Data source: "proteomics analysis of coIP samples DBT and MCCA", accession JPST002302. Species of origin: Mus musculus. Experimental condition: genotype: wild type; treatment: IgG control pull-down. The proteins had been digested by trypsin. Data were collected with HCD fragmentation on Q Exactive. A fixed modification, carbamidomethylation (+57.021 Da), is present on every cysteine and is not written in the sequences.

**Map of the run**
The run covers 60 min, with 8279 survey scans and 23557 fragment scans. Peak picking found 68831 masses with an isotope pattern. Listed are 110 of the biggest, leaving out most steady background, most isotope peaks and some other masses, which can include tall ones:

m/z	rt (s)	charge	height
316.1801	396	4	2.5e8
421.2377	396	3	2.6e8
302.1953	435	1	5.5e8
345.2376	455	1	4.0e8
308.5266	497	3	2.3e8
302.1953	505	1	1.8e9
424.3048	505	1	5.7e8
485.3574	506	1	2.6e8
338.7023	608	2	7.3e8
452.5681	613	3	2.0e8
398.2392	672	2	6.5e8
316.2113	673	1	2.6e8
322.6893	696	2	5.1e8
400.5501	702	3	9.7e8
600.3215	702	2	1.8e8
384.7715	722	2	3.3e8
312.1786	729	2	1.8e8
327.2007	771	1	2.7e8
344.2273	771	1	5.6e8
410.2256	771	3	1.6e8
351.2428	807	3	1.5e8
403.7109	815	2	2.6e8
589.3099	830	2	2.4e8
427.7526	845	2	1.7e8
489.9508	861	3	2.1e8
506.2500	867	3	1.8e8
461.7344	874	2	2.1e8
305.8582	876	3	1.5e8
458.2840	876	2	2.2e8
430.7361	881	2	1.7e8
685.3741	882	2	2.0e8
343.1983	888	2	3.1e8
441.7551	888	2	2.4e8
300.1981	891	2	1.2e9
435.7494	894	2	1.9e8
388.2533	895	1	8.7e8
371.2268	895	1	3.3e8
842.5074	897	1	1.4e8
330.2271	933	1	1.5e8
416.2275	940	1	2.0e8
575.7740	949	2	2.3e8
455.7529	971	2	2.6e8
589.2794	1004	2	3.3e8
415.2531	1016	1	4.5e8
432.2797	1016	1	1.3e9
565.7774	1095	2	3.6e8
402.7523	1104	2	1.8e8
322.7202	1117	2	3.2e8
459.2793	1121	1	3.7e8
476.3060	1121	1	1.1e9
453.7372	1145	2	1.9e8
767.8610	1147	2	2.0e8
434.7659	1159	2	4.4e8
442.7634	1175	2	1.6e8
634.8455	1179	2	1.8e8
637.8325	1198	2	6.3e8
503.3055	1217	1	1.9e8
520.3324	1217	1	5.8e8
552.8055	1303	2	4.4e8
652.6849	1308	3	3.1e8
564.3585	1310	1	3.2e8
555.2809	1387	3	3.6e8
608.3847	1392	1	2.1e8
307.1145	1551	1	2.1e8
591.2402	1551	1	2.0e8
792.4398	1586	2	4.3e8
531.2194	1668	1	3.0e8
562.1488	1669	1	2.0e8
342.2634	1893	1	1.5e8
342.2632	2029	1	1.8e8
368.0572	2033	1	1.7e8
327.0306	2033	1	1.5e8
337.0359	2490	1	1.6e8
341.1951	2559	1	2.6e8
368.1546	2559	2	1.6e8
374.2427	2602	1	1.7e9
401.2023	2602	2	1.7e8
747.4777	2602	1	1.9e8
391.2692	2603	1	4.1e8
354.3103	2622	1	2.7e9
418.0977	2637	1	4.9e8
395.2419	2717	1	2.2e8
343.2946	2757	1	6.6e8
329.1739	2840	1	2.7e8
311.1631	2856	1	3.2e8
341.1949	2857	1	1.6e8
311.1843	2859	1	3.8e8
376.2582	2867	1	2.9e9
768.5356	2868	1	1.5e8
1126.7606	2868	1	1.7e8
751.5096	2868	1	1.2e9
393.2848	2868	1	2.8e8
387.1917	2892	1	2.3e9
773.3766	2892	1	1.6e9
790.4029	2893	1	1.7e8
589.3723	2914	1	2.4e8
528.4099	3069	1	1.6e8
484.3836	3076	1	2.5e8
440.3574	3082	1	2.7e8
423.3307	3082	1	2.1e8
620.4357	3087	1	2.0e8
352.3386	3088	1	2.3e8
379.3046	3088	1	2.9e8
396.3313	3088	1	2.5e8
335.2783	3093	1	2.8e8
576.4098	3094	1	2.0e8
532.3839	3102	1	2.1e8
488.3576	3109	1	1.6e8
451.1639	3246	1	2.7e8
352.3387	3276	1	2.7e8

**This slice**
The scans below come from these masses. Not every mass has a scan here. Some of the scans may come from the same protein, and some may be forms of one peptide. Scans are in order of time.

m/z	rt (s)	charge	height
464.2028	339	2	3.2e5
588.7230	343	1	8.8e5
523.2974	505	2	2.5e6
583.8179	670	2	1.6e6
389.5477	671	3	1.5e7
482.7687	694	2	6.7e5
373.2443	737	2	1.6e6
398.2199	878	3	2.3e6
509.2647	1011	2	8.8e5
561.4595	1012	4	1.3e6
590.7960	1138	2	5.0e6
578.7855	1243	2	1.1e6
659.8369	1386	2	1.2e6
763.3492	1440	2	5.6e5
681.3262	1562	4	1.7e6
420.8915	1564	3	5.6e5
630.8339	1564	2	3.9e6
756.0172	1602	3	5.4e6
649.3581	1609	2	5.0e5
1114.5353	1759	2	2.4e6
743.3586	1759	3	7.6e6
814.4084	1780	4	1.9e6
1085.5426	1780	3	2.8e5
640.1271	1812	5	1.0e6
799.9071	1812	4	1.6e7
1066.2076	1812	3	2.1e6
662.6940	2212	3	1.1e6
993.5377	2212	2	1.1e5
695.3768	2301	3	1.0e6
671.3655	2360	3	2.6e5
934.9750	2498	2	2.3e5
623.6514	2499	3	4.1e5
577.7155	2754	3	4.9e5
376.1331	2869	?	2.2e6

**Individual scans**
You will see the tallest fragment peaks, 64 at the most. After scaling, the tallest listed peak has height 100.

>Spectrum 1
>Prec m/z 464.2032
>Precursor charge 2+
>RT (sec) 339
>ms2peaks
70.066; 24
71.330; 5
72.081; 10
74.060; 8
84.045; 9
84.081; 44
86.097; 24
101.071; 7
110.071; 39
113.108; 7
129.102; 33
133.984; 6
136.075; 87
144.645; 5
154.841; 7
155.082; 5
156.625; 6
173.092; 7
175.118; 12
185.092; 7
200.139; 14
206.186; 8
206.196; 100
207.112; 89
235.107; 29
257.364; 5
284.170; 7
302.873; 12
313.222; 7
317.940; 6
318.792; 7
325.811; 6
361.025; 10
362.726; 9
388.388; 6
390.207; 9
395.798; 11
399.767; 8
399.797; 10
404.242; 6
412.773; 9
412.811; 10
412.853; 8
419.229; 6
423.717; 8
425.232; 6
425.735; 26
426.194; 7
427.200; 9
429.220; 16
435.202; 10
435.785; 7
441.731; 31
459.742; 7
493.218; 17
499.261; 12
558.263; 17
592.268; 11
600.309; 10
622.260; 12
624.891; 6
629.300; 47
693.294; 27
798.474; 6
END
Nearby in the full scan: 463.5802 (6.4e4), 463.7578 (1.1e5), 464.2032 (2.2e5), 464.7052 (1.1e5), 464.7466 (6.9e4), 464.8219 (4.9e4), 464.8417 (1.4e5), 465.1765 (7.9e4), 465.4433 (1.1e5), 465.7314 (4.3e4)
Ion assignments:
mz,ion
175.118,y1 +R
493.218,y4 +GM(ox)N
622.260,y5 +E
693.294,y6 +A
235.107,b2 +AY
429.220,y4-CH4SO
558.263,y5-CH4SO
629.300,y6-CH4SO
207.112,a2
84.045,Imm-E-H2O
136.075,Imm-Y
Candidate: AYAEGM(ox)NR
Assignment confidence: very strong, 99%

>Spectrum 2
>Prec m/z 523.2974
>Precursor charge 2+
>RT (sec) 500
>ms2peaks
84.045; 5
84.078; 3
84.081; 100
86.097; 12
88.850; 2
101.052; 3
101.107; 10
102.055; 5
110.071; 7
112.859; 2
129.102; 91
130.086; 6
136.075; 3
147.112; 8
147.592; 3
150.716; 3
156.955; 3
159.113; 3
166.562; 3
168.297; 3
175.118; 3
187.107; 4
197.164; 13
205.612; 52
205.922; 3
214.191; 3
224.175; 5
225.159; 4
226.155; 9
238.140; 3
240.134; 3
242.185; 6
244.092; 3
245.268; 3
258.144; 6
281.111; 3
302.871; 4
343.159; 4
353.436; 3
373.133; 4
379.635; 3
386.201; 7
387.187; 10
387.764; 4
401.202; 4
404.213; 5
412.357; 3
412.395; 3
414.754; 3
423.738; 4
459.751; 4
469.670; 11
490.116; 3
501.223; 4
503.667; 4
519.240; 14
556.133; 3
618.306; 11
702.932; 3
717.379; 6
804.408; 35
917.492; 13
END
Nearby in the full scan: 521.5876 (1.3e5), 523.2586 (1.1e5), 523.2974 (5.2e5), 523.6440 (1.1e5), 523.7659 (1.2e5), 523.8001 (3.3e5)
Ion assignments:
mz,ion
147.112,y1 +K
404.213,y3 +QE
519.240,y4 +D
618.306,y5 +V
717.379,y6 +V
804.408,y7 +S
917.492,y8 +L
242.185,b2 +KL
129.102,y1-H2O
130.086,y1-NH3
258.144,y2-H2O
386.201,y3-H2O
387.187,y3-NH3
224.175,b2-H2O
225.159,b2-NH3
101.107,a1
214.191,a2
343.159,internal VDQ
373.133,internal DQE
401.202,internal SVVD
84.045,Imm-E-H2O
84.081,Imm-K-NH3
86.097,Imm-L/I
102.055,Imm-E
Candidate: KLSVVDQEK
Assignment confidence: very strong, 99%

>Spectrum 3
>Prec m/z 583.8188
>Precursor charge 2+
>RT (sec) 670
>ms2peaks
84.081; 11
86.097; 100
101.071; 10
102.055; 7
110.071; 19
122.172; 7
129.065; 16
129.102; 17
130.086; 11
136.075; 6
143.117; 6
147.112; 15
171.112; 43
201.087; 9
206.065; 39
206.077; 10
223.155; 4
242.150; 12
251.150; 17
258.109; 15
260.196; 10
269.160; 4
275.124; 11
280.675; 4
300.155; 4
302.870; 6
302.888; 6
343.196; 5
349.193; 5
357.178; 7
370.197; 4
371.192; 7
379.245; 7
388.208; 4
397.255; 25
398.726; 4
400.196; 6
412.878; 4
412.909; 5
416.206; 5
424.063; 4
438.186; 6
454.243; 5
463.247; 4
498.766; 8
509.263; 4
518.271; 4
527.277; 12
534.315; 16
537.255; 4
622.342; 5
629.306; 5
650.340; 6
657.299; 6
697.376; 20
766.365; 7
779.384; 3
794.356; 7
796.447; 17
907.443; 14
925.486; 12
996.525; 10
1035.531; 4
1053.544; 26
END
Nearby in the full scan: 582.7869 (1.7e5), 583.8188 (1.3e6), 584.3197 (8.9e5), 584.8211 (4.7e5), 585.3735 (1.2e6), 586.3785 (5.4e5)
Ion assignments:
mz,ion
147.112,y1 +K
260.196,y2 +L
397.255,y3 +H
534.315,y4 +H
697.376,y5 +Y
349.193,y5^2
796.447,y6 +V
398.726,y6^2
925.486,y7 +E
463.247,y7^2
996.525,y8 +A
498.766,y8^2
1053.544,y9 +G
527.277,y9^2
171.112,b2 +IG
242.150,b3 +A
371.192,b4 +E
907.443,b8
129.102,y1-H2O
130.086,y1-NH3
379.245,y3-H2O
454.243,y7-H2O^2
1035.531,y9-H2O
518.271,y9-H2O^2
143.117,a2
343.196,a4
101.071,internal GA-CO
129.065,internal GA
201.087,internal AE
223.155,internal HL-CO
251.150,internal HL
258.109,internal GAE
275.124,internal HH
300.155,internal AEV
357.178,internal GAEV
388.208,internal HHL
400.196,internal VYH
438.186,internal YHH
537.255,internal VYHH
84.081,Imm-K-NH3
86.097,Imm-L/I
102.055,Imm-E
110.071,Imm-H
136.075,Imm-Y
Candidate: IGAEVYHHLK
Assignment confidence: very strong, 99%

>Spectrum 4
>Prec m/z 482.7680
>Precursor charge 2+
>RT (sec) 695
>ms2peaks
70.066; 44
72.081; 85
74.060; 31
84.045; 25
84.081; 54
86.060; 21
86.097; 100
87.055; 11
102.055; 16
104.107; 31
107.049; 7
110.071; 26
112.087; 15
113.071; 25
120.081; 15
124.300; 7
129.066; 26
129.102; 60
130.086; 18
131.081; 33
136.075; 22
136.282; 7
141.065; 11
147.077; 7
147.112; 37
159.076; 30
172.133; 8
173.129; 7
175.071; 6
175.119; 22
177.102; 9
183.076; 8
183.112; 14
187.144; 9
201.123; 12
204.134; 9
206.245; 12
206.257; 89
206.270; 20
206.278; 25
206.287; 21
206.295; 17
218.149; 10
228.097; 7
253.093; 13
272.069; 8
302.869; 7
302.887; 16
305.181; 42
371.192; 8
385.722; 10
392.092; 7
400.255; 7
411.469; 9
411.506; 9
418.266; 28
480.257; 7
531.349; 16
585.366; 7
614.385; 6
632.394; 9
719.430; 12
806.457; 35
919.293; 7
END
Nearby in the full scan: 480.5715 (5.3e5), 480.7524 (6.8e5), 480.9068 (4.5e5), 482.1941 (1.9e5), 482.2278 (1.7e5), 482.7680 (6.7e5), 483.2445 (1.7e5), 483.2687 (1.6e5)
Ion assignments:
mz,ion
147.112,y1 +K
218.149,y2 +A
305.181,y3 +S
418.266,y4 +L
531.349,y5 +I
632.394,y6 +T
719.430,y7 +S
806.457,y8 +S
159.076,b2 +GT
129.102,y1-H2O
130.086,y1-NH3
201.123,y2-NH3
400.255,y4-H2O
614.385,y6-H2O
141.065,b2-H2O
228.097,b3-H2O
131.081,a2
74.060,Imm-T
84.081,Imm-K-NH3
86.097,Imm-L/I
Candidate: GTSSTILSAK
Assignment confidence: very strong, 99%

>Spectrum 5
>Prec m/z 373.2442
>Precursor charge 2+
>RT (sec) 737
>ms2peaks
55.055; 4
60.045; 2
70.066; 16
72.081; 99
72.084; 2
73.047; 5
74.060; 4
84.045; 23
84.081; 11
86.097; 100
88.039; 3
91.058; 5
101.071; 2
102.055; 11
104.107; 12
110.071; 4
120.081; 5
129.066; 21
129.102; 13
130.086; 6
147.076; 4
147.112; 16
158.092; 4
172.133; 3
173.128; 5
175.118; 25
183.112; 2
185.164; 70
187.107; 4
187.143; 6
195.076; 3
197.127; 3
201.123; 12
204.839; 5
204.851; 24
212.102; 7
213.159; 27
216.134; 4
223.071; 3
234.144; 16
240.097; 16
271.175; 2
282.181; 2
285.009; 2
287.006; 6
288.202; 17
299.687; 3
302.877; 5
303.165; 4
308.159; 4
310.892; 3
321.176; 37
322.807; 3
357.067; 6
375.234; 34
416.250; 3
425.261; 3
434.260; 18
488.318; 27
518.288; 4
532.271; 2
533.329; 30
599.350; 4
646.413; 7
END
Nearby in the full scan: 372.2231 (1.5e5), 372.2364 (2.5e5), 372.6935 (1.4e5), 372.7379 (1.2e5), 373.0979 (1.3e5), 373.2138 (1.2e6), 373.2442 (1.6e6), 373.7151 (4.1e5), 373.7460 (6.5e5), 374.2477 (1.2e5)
Ion assignments:
mz,ion
147.112,y1 +K
234.144,y2 +S
321.176,y3 +S
434.260,y4 +I
533.329,y5 +V
646.413,y6 +L
213.159,b2 +VL
129.102,y1-H2O
130.086,y1-NH3
216.134,y2-H2O
303.165,y3-H2O
416.250,y4-H2O
185.164,a2
173.128,internal IS-CO
183.112,internal IS-H2O
201.123,internal IS
60.045,Imm-S
72.081,Imm-V
84.081,Imm-K-NH3
86.097,Imm-L/I
Candidate: VLVISSK
Assignment confidence: very strong, 99%

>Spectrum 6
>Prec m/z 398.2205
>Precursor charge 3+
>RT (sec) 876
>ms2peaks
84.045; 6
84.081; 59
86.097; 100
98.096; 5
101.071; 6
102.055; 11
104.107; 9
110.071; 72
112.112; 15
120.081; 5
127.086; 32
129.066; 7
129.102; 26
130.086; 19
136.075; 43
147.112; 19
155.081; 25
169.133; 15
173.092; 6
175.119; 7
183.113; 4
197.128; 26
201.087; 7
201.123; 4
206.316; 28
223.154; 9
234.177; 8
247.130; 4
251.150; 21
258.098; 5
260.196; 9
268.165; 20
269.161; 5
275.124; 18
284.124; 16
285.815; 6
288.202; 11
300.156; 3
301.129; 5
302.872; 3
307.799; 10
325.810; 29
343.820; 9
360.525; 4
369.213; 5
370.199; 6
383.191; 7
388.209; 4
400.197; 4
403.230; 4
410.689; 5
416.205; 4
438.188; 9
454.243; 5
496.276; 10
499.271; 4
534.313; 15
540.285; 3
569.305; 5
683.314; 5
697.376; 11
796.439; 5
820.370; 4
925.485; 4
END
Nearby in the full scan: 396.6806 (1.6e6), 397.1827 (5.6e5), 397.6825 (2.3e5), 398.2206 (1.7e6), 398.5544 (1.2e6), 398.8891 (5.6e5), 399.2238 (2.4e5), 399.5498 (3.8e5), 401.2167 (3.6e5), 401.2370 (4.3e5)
Against scan 3, this peptide measures about 26.02 Da heavier. Shared peaks include scan 3's y1, y2, y4, y5, y6 and y7. Moved by the same mass: that scan's b2 to 197.128, b3 to 268.165.
Ion assignments:
mz,ion
147.112,y1 +K
260.196,y2 +L
534.313,y4 +HH
697.376,y5 +Y
796.439,y6 +V
925.485,y7 +E
197.128,b2 +(+26)-IG
268.165,b3 +A
496.276,b5 +EV
129.102,y1-H2O
130.086,y1-NH3
454.243,y7-H2O^2
112.112,a1
169.133,a2
101.071,internal GA-CO
129.066,internal GA
173.092,internal AE-CO
201.087,internal AE
223.154,internal HL-CO
247.130,internal HH-CO
251.150,internal HL
275.124,internal HH
300.156,internal AEV
301.129,internal YH
388.209,internal HHL
400.197,internal VYH
438.188,internal YHH
84.045,Imm-E-H2O
84.081,Imm-K-NH3
86.097,Imm-L/I
102.055,Imm-E
110.071,Imm-H
136.075,Imm-Y
Candidate: (+26)-IGAEVYHHLK
Assignment confidence: moderate, 75%
Lower-ranked matches: other (very weak, 25%)

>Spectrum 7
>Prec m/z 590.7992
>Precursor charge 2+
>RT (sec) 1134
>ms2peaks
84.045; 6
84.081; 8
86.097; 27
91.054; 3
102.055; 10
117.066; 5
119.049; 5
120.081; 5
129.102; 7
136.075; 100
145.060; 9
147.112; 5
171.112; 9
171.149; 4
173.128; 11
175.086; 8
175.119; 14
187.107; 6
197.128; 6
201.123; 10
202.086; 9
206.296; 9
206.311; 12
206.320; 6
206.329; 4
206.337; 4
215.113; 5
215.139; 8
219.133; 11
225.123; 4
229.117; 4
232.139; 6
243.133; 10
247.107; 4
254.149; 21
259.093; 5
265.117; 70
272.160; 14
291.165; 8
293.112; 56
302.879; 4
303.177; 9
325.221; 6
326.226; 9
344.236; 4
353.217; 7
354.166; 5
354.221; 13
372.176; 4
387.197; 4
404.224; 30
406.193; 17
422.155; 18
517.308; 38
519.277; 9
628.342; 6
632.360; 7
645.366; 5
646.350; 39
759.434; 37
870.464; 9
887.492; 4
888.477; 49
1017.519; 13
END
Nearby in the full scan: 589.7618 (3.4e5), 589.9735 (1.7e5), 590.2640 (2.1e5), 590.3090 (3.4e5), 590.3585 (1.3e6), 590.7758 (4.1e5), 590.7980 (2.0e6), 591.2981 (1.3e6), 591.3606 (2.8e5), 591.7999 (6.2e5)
Ion assignments:
mz,ion
175.119,y1 +R
232.139,y2 +G
303.177,y3 +A
404.224,y4 +T
517.308,y5 +I
646.350,y6 +Q(deam)
759.434,y7 +L
888.477,y8 +E
1017.519,y9 +E
293.112,b2 +YE
422.155,b3 +E
215.113,y2-NH3
387.197,y4-NH3
628.342,y6-H2O
870.464,y8-H2O
265.117,a2
197.128,internal IT-H2O
215.139,internal IT
225.123,internal EL-H2O
243.133,internal EL
259.093,internal EE
354.166,internal EEL-H2O
372.176,internal EEL
84.045,Imm-E-H2O
86.097,Imm-L/I
102.055,Imm-E
136.075,Imm-Y
Candidate: YEELQ(deam)ITAGR
Assignment confidence: strong, 90%

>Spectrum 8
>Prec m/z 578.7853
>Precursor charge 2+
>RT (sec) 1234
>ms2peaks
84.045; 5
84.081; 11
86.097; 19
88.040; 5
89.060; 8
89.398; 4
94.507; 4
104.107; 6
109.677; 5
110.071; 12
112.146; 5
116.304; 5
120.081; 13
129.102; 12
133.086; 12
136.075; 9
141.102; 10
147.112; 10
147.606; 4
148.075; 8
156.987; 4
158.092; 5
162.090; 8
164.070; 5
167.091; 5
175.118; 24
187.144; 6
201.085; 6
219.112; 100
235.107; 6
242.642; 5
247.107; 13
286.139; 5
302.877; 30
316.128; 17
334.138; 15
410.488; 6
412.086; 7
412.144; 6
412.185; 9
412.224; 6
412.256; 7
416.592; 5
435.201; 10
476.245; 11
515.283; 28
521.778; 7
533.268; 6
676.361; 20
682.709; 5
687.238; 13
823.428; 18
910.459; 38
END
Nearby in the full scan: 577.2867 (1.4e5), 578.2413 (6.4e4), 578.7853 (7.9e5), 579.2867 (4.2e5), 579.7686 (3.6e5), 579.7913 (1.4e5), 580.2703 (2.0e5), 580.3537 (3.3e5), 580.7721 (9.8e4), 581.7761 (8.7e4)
Ion assignments:
mz,ion
175.118,y1 +R
476.245,y4 +TAE
676.361,y6 +VT
823.428,y7 +F
910.459,y8 +S
84.045,b1 +(+26)-G
247.107,b2 +Y
334.138,b3 +S
158.092,y1-NH3
316.128,b3-H2O
219.112,a2
201.085,internal AE
235.107,internal SF
120.081,Imm-F
136.075,Imm-Y
Candidate: (+26)-GYSFVTTAER
Assignment confidence: moderate, 80%
Lower-ranked matches: other (very weak, 20%)

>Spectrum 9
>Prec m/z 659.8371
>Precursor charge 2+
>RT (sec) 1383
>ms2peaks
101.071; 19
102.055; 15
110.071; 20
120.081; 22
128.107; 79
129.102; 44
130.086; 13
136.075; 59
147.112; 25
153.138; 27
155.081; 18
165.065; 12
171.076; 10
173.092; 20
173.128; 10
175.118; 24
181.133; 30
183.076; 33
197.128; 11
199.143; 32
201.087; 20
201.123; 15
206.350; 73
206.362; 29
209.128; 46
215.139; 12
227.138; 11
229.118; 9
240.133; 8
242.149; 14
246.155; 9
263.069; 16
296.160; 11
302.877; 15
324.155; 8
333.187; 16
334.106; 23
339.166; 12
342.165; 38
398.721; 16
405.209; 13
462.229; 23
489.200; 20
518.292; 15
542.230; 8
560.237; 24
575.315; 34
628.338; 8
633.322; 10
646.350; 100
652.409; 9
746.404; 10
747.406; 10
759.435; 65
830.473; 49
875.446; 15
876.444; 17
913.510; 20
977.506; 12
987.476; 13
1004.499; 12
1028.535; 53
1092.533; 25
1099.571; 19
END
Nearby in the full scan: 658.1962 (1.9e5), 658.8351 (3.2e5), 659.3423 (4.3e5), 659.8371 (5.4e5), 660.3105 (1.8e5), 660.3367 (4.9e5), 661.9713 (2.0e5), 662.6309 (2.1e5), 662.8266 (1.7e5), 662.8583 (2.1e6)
Ion assignments:
mz,ion
175.118,y1 +R
246.155,y2 +A
333.187,y3 +S
462.229,y4 +E
575.315,y5 +L
646.350,y6 +A
759.435,y7 +L
830.473,y8 +A
977.506,y9 +M(ox)
1092.533,y10 +D
227.138,b2 +(ac)-LA
342.165,b3 +D
489.200,b4 +M(ox)
560.237,b5 +A
628.338,y6-H2O
913.510,y9-CH4SO
1028.535,y10-CH4SO
1099.571,y11-CH4SO
209.128,b2-H2O
324.155,b3-H2O
542.230,b5-H2O
128.107,a1
199.143,a2
263.069,internal DM(ox)
334.106,internal ADM(ox)
102.055,Imm-E
Candidate: (ac)-LADM(ox)ALALESAR
Assignment confidence: moderate, 80%
Lower-ranked matches: other (very weak, 20%)

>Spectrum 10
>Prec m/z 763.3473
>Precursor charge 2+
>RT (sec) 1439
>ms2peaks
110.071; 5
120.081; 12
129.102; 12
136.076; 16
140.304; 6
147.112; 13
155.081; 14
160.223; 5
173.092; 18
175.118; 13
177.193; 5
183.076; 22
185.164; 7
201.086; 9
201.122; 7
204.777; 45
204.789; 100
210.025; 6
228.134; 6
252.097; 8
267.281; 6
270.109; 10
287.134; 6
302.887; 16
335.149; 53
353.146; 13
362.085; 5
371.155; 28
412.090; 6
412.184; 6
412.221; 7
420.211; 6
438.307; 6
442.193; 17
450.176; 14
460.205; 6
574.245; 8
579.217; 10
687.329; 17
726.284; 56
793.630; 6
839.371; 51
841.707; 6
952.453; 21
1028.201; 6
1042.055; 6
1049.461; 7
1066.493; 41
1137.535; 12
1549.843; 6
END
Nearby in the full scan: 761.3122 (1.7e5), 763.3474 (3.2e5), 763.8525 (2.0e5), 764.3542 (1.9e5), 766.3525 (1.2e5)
Ion assignments:
mz,ion
175.118,y1 +R
335.149,y2 +C
450.176,y3 +D
579.217,y4 +E
726.284,y5 +F
839.371,y6 +I
952.453,y7 +L
1066.493,y8 +N
1137.535,y9 +A
201.086,b2 +(ac)-AS
460.205,b5 +STA
574.245,b6 +N
687.329,b7 +L
1049.461,y8-NH3
183.076,b2-H2O
270.109,b3-H2O
371.155,b4-H2O
442.193,b5-H2O
173.092,a2
228.134,internal NL
287.134,internal TAN
120.081,Imm-F
Candidate: (ac)-ASSTANLIFEDCR
Assignment confidence: strong, 90%

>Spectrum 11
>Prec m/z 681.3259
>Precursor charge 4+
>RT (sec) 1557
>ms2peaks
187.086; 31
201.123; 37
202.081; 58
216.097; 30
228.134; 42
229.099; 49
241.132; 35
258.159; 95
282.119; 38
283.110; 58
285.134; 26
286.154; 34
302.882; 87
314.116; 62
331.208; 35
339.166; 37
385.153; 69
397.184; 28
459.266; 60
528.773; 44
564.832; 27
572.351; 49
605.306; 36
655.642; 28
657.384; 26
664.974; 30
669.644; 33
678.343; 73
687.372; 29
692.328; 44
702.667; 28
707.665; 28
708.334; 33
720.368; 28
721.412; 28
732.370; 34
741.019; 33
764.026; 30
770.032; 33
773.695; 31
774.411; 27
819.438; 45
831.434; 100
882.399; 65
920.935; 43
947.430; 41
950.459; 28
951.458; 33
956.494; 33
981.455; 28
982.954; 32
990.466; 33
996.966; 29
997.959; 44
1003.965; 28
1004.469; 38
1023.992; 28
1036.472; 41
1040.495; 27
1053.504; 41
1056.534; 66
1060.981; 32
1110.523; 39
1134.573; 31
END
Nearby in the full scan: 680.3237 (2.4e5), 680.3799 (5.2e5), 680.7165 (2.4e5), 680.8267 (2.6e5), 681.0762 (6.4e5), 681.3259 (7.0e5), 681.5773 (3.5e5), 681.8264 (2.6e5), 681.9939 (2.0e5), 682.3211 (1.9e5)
Ion assignments: no assignments
Candidate: none found

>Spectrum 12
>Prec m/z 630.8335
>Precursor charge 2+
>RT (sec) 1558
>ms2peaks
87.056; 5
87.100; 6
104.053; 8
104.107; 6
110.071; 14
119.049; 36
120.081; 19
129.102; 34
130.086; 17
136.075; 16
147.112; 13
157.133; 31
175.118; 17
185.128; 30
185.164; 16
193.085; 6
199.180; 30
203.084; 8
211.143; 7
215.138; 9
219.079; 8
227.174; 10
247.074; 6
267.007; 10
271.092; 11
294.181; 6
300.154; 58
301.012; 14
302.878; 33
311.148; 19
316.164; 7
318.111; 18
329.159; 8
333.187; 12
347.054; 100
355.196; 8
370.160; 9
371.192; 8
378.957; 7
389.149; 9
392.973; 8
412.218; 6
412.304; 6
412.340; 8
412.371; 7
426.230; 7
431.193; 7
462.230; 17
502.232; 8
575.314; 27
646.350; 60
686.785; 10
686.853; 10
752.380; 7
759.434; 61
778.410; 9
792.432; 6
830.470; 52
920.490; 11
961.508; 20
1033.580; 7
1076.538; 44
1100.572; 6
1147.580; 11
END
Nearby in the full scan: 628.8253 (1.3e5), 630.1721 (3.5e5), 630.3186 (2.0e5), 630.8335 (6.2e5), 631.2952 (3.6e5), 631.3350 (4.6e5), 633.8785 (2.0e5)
Ion assignments:
mz,ion
175.118,y1 +R
333.187,y3 +SA
462.230,y4 +E
575.314,y5 +L
646.350,y6 +A
759.434,y7 +L
830.470,y8 +A
961.508,y9 +M
1076.538,y10 +D
1147.580,y11 +A
185.128,b2 +LA
300.154,b3 +D
431.193,b4 +M
502.232,b5 +A
316.164,y3-NH3
157.133,a2
203.084,internal MA
219.079,internal DM-CO
247.074,internal DM
318.111,internal ADM
389.149,internal ADMA
104.053,Imm-M
Candidate: LADMALALESAR
Assignment confidence: very strong, 99%

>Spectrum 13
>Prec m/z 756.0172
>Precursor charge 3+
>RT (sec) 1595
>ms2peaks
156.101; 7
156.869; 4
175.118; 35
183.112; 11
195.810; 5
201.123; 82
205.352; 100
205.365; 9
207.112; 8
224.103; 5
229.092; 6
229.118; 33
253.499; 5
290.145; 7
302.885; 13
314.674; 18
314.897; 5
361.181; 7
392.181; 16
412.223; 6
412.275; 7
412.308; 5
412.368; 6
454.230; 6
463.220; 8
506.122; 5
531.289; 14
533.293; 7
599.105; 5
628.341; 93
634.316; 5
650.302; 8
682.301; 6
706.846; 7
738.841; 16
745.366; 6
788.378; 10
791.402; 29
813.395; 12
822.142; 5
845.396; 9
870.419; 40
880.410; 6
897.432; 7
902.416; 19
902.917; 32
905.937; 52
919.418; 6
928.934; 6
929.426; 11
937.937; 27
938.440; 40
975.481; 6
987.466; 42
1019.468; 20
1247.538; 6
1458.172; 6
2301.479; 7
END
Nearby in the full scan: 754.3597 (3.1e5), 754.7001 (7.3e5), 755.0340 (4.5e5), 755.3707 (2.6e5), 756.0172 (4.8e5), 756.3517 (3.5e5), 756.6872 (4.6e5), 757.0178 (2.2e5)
Ion assignments: no assignments
Candidate: unidentified

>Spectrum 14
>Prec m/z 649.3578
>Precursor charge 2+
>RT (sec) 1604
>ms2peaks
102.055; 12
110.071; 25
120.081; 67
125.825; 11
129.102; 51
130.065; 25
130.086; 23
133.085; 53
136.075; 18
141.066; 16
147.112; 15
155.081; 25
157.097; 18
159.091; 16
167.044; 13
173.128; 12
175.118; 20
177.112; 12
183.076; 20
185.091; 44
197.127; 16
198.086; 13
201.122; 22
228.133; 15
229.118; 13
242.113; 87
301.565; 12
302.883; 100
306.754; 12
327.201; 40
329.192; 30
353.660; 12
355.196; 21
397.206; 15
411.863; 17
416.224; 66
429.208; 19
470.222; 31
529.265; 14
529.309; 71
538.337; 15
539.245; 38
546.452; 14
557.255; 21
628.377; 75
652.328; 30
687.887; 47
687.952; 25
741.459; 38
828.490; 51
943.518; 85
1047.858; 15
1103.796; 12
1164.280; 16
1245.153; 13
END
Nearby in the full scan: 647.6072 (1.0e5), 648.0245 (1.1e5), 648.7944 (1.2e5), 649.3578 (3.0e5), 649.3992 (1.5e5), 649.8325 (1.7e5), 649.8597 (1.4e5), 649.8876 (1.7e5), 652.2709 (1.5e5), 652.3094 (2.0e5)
Ion assignments:
mz,ion
175.118,y1 +R
329.192,y3 +PG
416.224,y4 +S
529.309,y5 +L
628.377,y6 +V
741.459,y7 +L
828.490,y8 +S
943.518,y9 +D
185.091,b2 +(+26)-TG
242.113,b3 +G
355.196,b4 +L
470.222,b5 +D
557.255,b6 +S
539.245,b6-H2O
652.328,b7-H2O
157.097,a2
327.201,a4
155.081,internal PG
173.128,internal SL-CO
201.122,internal SL
228.133,internal GGL
229.118,internal LD
Candidate: (+26)-TGGLDSLVLSPGR
Assignment confidence: strong, 90%

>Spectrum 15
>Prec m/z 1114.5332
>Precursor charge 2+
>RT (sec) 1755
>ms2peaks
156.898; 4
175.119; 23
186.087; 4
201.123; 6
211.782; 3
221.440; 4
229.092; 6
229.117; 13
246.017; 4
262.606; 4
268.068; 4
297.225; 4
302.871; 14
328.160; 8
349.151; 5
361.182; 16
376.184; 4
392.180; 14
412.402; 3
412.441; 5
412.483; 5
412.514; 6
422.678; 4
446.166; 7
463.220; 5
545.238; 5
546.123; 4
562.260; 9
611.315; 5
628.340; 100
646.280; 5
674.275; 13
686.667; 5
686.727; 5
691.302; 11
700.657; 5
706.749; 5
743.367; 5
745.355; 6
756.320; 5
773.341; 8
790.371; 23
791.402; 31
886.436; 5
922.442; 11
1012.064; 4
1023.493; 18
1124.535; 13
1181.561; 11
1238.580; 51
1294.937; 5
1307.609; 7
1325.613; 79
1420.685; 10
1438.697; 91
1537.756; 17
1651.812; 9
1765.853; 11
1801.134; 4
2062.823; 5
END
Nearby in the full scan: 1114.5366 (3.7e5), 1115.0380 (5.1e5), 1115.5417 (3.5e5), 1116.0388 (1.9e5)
Ion assignments:
mz,ion
175.119,y1 +R
361.182,y3 +AD
628.340,y6 +PGI
791.402,y7 +Y
922.442,y8 +M
1023.493,y9 +T
1124.535,y10 +T
1181.561,y11 +G
1238.580,y12 +G
1325.613,y13 +S
1438.697,y14 +L
1537.756,y15 +V
1651.812,y16 +N
1765.853,y17 +N
229.117,b2 +DL
392.180,b3 +Y
463.220,b4 +A
691.302,b6 +NN
790.371,b7 +V
611.315,y6-NH3
1307.609,y13-H2O
1420.685,y14-H2O
674.275,b6-NH3
773.341,b7-NH3
886.436,b8-NH3
201.123,a2
186.087,internal AN
229.092,internal NN
328.160,internal NNV
349.151,internal YAN
Candidate: DLYANNVLSGGTTMYPGIADR
Assignment confidence: very strong, 99%

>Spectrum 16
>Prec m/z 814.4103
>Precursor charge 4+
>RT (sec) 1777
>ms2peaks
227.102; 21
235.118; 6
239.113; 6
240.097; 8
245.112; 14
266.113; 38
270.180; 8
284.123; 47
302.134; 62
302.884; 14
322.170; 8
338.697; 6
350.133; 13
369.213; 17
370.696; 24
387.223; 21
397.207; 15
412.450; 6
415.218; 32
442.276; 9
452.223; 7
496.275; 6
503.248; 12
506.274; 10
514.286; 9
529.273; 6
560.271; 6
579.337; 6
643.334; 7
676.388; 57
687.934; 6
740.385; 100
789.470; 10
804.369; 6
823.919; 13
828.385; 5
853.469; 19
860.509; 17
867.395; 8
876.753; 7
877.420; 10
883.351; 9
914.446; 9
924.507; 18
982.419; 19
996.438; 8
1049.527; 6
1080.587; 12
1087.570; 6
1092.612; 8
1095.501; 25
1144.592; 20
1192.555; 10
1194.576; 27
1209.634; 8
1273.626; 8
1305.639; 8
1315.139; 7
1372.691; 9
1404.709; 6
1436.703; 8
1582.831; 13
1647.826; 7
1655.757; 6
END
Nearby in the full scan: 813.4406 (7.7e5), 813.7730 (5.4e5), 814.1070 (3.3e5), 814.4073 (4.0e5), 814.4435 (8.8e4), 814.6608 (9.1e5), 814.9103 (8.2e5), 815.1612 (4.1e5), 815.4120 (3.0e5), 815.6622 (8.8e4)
Ion assignments:
mz,ion
506.274,y4
643.334,y5 +H
322.170,y5^2
740.385,y6 +P
370.696,y6^2
853.469,y7 +L
924.507,y8 +A
1087.570,y9 +Y
1144.592,y10 +G
1273.626,y11 +E
1436.703,y12 +Y
823.919,y14^2 +PI
1049.527,y18^2
876.753,y24^3
914.446,y25^3 +L
245.112,b2 +(ac)-TT
302.134,b3 +G
415.218,b4 +I
514.286,b5 +V
442.276,y4-CH4SO
579.337,y5-CH4SO
676.388,y6-CH4SO
338.697,y6-CH4SO^2
789.470,y7-CH4SO
860.509,y8-CH4SO
1080.587,y10-CH4SO
1209.634,y11-CH4SO
1372.691,y12-CH4SO
1582.831,y14-CH4SO
227.102,b2-H2O
284.123,b3-H2O
397.207,b4-H2O
496.275,b5-H2O
387.223,a4
235.118,internal PH
239.113,internal TH
270.180,internal GIV
350.133,internal YEG
452.223,internal VTHN
503.248,internal PIYE
560.271,internal PIYEG
Candidate: (ac)-TTGIVLDSGDGVTHNVPIYEGYALPHAIM(ox)R
Assignment confidence: strong, 85%
Lower-ranked matches: other (very weak, 15%)

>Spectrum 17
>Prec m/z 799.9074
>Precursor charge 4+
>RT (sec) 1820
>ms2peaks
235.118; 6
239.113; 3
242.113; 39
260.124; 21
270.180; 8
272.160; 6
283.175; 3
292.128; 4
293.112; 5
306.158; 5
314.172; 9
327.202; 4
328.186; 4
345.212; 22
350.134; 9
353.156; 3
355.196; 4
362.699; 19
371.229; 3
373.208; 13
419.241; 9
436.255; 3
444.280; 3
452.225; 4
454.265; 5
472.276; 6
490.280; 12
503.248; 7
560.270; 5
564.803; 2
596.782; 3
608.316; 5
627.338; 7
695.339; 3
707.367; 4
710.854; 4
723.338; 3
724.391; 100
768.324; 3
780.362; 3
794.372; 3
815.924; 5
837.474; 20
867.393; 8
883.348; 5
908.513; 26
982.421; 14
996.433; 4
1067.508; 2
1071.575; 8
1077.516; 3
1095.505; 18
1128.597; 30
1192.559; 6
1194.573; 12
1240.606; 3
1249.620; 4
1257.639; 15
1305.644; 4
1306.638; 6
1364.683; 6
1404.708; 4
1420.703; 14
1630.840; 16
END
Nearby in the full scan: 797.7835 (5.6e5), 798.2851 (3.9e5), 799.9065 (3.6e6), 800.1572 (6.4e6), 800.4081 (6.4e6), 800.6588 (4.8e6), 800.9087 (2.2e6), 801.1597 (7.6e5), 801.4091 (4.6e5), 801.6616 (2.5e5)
Ion assignments:
mz,ion
306.158,y2 +MR
419.241,y3 +I
490.280,y4 +A
627.338,y5 +H
314.172,y5^2
724.391,y6 +P
362.699,y6^2
837.474,y7 +L
908.513,y8 +A
1071.575,y9 +Y
1128.597,y10 +G
564.803,y10^2
1257.639,y11 +E
1420.703,y12 +Y
710.854,y12^2
1630.840,y14 +PI
815.924,y14^2
1306.638,y24^2
260.124,b3 +TTG
373.208,b4 +I
472.276,b5 +V
707.367,y6-NH3
1240.606,y11-NH3
242.113,b3-H2O
355.196,b4-H2O
454.265,b5-H2O
345.212,a4
444.280,a5
235.118,internal PH
239.113,internal TH
270.180,internal GIV
272.160,internal TGI
292.128,internal GYA
293.112,internal YE
328.186,internal VLD
350.134,internal YEG
353.156,internal THN
371.229,internal TGIV
452.225,internal VTHN
503.248,internal PIYE
560.270,internal PIYEG
723.338,internal PIYEGY
Candidate: TTGIVLDSGDGVTHNVPIYEGYALPHAIMR
Assignment confidence: very strong, 99%

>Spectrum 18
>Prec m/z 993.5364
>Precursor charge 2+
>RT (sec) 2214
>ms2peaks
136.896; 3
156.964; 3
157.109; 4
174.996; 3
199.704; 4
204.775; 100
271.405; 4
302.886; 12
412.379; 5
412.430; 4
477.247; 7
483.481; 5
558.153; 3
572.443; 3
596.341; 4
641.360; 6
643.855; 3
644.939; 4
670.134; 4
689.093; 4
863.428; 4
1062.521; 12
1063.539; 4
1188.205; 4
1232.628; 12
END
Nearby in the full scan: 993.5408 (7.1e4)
Ion assignments:
mz,ion
477.247,y4
863.428,y8
1062.521,y10 +AQ
1232.628,y12 +GI
641.360,b7
Candidate: IGIASQALGIAQASLDCAVK
Assignment confidence: strong, 90%

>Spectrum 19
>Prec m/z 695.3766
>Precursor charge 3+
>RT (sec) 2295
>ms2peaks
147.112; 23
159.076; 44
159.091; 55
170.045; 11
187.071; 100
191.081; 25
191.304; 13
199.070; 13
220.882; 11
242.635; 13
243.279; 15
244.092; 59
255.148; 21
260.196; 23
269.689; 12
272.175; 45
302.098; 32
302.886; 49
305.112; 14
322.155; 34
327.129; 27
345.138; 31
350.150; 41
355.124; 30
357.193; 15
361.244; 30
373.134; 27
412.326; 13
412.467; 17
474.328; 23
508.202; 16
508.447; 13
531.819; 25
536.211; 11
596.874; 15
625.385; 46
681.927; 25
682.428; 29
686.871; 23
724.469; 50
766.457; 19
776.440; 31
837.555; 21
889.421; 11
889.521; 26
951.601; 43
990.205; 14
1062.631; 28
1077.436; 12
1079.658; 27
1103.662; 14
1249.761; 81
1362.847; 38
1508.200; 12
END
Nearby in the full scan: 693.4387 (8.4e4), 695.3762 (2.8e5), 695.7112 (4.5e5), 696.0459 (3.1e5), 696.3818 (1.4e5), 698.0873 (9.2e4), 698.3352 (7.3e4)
Ion assignments:
mz,ion
147.112,y1 +K
260.196,y2 +L
361.244,y3 +T
474.328,y4 +L
724.469,y6 +HL
837.555,y7 +L
951.601,y8 +N
1079.658,y9 +Q
596.874,y10^2 +L
1249.761,y11 +G
625.385,y11^2
1362.847,y12 +L
681.927,y12^2
187.071,b2 +AD
244.092,b3 +G
373.134,b4 +E
1062.631,y9-NH3
531.819,y9-NH3^2
766.457,y13-NH3^2
355.124,b4-H2O
159.076,a2
345.138,a4
302.098,internal DGE
322.155,internal YW-CO
350.150,internal YW
357.193,internal WLG
536.211,internal GEYW
159.091,Imm-W
682.428,y12^2+i
Candidate: ADGEYWLGLQNLHLLTLK
Assignment confidence: very strong, 99%

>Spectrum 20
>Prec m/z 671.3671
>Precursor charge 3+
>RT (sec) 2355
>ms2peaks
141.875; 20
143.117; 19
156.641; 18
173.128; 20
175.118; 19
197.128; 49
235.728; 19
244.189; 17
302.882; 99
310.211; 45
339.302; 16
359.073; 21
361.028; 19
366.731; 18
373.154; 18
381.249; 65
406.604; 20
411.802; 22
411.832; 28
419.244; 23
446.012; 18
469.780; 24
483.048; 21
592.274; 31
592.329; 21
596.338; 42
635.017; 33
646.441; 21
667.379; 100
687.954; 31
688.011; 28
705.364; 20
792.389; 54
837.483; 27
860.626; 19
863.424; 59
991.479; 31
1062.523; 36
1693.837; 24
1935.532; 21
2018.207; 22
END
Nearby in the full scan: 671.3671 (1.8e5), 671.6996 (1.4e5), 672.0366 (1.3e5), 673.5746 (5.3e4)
Against scan 18, the neutral mass is about 26.02 Da heavier. The peaks in common include that scan's y8 and y10. Shifted by that mass: scan 18's b7 to 667.379.
Ion assignments:
mz,ion
592.274,y5
705.364,y6 +L
792.389,y7 +S
863.424,y8 +A
991.479,y9 +Q
1062.523,y10 +A
197.128,b2 +(+26)-IG
310.211,b3 +I
381.249,b4 +A
596.338,b6 +SQ
667.379,b7 +A
837.483,b9 +LG
Candidate: (+26)-IGIASQALGIAQASLDCAVK
Assignment confidence: strong, 90%

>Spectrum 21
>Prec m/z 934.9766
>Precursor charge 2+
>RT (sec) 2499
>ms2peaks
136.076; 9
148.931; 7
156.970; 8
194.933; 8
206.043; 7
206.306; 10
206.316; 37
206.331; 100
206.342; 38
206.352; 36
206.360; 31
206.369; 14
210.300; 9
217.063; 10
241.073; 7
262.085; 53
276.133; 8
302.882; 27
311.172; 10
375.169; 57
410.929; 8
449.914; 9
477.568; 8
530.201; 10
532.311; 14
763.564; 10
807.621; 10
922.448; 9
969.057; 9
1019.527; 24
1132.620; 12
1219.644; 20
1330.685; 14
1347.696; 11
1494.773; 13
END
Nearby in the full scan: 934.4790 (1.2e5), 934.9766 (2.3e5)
Ion assignments:
mz,ion
532.311,y5
1019.527,y10
1132.620,y11 +I
1219.644,y12 +S
1347.696,y13 +Q
1494.773,y14 +F
262.085,b2 +M(ox)N
375.169,b3 +L
1330.685,y13-NH3
311.172,b3-CH4SO
Candidate: M(ox)NLFQSITSALDNSLAK
Assignment confidence: strong, 90%

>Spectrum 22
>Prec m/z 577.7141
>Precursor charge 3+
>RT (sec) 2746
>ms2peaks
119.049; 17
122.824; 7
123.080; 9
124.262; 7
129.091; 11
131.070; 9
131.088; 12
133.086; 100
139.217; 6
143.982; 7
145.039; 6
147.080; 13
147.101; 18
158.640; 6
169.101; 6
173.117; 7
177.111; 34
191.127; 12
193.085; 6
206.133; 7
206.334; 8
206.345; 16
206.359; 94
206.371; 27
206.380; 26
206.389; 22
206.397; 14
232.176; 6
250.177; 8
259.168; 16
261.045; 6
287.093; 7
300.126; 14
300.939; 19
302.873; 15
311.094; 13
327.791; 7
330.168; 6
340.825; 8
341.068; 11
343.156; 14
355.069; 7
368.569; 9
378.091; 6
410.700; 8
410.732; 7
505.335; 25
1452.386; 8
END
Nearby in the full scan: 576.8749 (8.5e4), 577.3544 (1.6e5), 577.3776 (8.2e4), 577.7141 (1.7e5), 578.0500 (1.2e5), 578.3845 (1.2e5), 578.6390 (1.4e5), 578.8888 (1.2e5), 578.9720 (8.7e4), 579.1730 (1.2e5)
Ion assignments: no assignments
Candidate: unknown

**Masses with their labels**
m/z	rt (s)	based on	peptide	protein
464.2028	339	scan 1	AYAEGM(ox)NR	Cs
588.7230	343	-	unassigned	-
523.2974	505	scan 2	KLSVVDQEK	Eno3
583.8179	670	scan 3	IGAEVYHHLK	Eno3
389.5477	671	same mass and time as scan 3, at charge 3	IGAEVYHHLK	Eno3
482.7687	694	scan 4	GTSSTILSAK	Mrpl37
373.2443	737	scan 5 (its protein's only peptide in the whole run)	VLVISSK	Dnaja4 (rests on one peptide)
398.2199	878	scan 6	(+26)-IGAEVYHHLK (uncertain)	Eno3, if the peptide is right
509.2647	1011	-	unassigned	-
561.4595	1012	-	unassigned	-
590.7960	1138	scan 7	YEELQ(deam)ITAGR	KRT1 of Homo sapiens (or a close relative), a contaminant
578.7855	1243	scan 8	(+26)-GYSFVTTAER (uncertain)	Actc1 (or a close relative), if the peptide is right
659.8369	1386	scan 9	(ac)-LADM(ox)ALALESAR (uncertain)	Acads, if the peptide is right
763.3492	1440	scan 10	(ac)-ASSTANLIFEDCR	Acads
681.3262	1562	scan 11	unassigned	-
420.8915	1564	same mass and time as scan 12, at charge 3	LADMALALESAR	Acads
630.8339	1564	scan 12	LADMALALESAR	Acads
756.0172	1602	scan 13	unassigned	-
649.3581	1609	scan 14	(+26)-TGGLDSLVLSPGR	Adprhl1
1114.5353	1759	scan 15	DLYANNVLSGGTTMYPGIADR	Actc1 (or a close relative)
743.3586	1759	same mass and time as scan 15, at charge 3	DLYANNVLSGGTTMYPGIADR	Actc1 (or a close relative)
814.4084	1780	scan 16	(ac)-TTGIVLDSGDGVTHNVPIYEGYALPHAIM(ox)R	Actc1 (or a close relative)
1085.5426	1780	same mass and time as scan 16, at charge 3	(ac)-TTGIVLDSGDGVTHNVPIYEGYALPHAIM(ox)R	Actc1 (or a close relative)
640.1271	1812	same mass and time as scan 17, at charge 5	TTGIVLDSGDGVTHNVPIYEGYALPHAIMR	Actc1 (or a close relative)
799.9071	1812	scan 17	TTGIVLDSGDGVTHNVPIYEGYALPHAIMR	Actc1 (or a close relative)
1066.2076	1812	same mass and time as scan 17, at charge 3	TTGIVLDSGDGVTHNVPIYEGYALPHAIMR	Actc1 (or a close relative)
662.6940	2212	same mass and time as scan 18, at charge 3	IGIASQALGIAQASLDCAVK	Acads
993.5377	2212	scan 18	IGIASQALGIAQASLDCAVK	Acads
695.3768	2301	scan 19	ADGEYWLGLQNLHLLTLK	Mfap4
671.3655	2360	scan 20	(+26)-IGIASQALGIAQASLDCAVK	Acads
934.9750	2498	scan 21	M(ox)NLFQSITSALDNSLAK	Bckdhb
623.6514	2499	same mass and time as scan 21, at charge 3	M(ox)NLFQSITSALDNSLAK	Bckdhb
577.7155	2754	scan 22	unassigned	-
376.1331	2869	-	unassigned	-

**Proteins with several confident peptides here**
- Scans 2 and 3: 2 peptides of Beta-enolase (Eno3, P21550). These scans cover residues 81-89 and 184-193 of its 434 residues. Scan 6 may belong here too.
- Scans 10, 12, 18 and 20: 3 peptides of Short-chain specific acyl-CoA dehydrogenase, mitochondrial (Acads, Q07417). These scans cover residues 235-247, 273-292 and 314-325 of its 412 residues. Scan 9 may belong here too.
- Scans 15, 16 and 17: 2 peptides of Actin, alpha cardiac muscle 1 (Actc1, P68033). These scans cover residues 150-179 and 294-314 of its 377 residues. Each could also come from a close relative. Scan 8 may belong here too.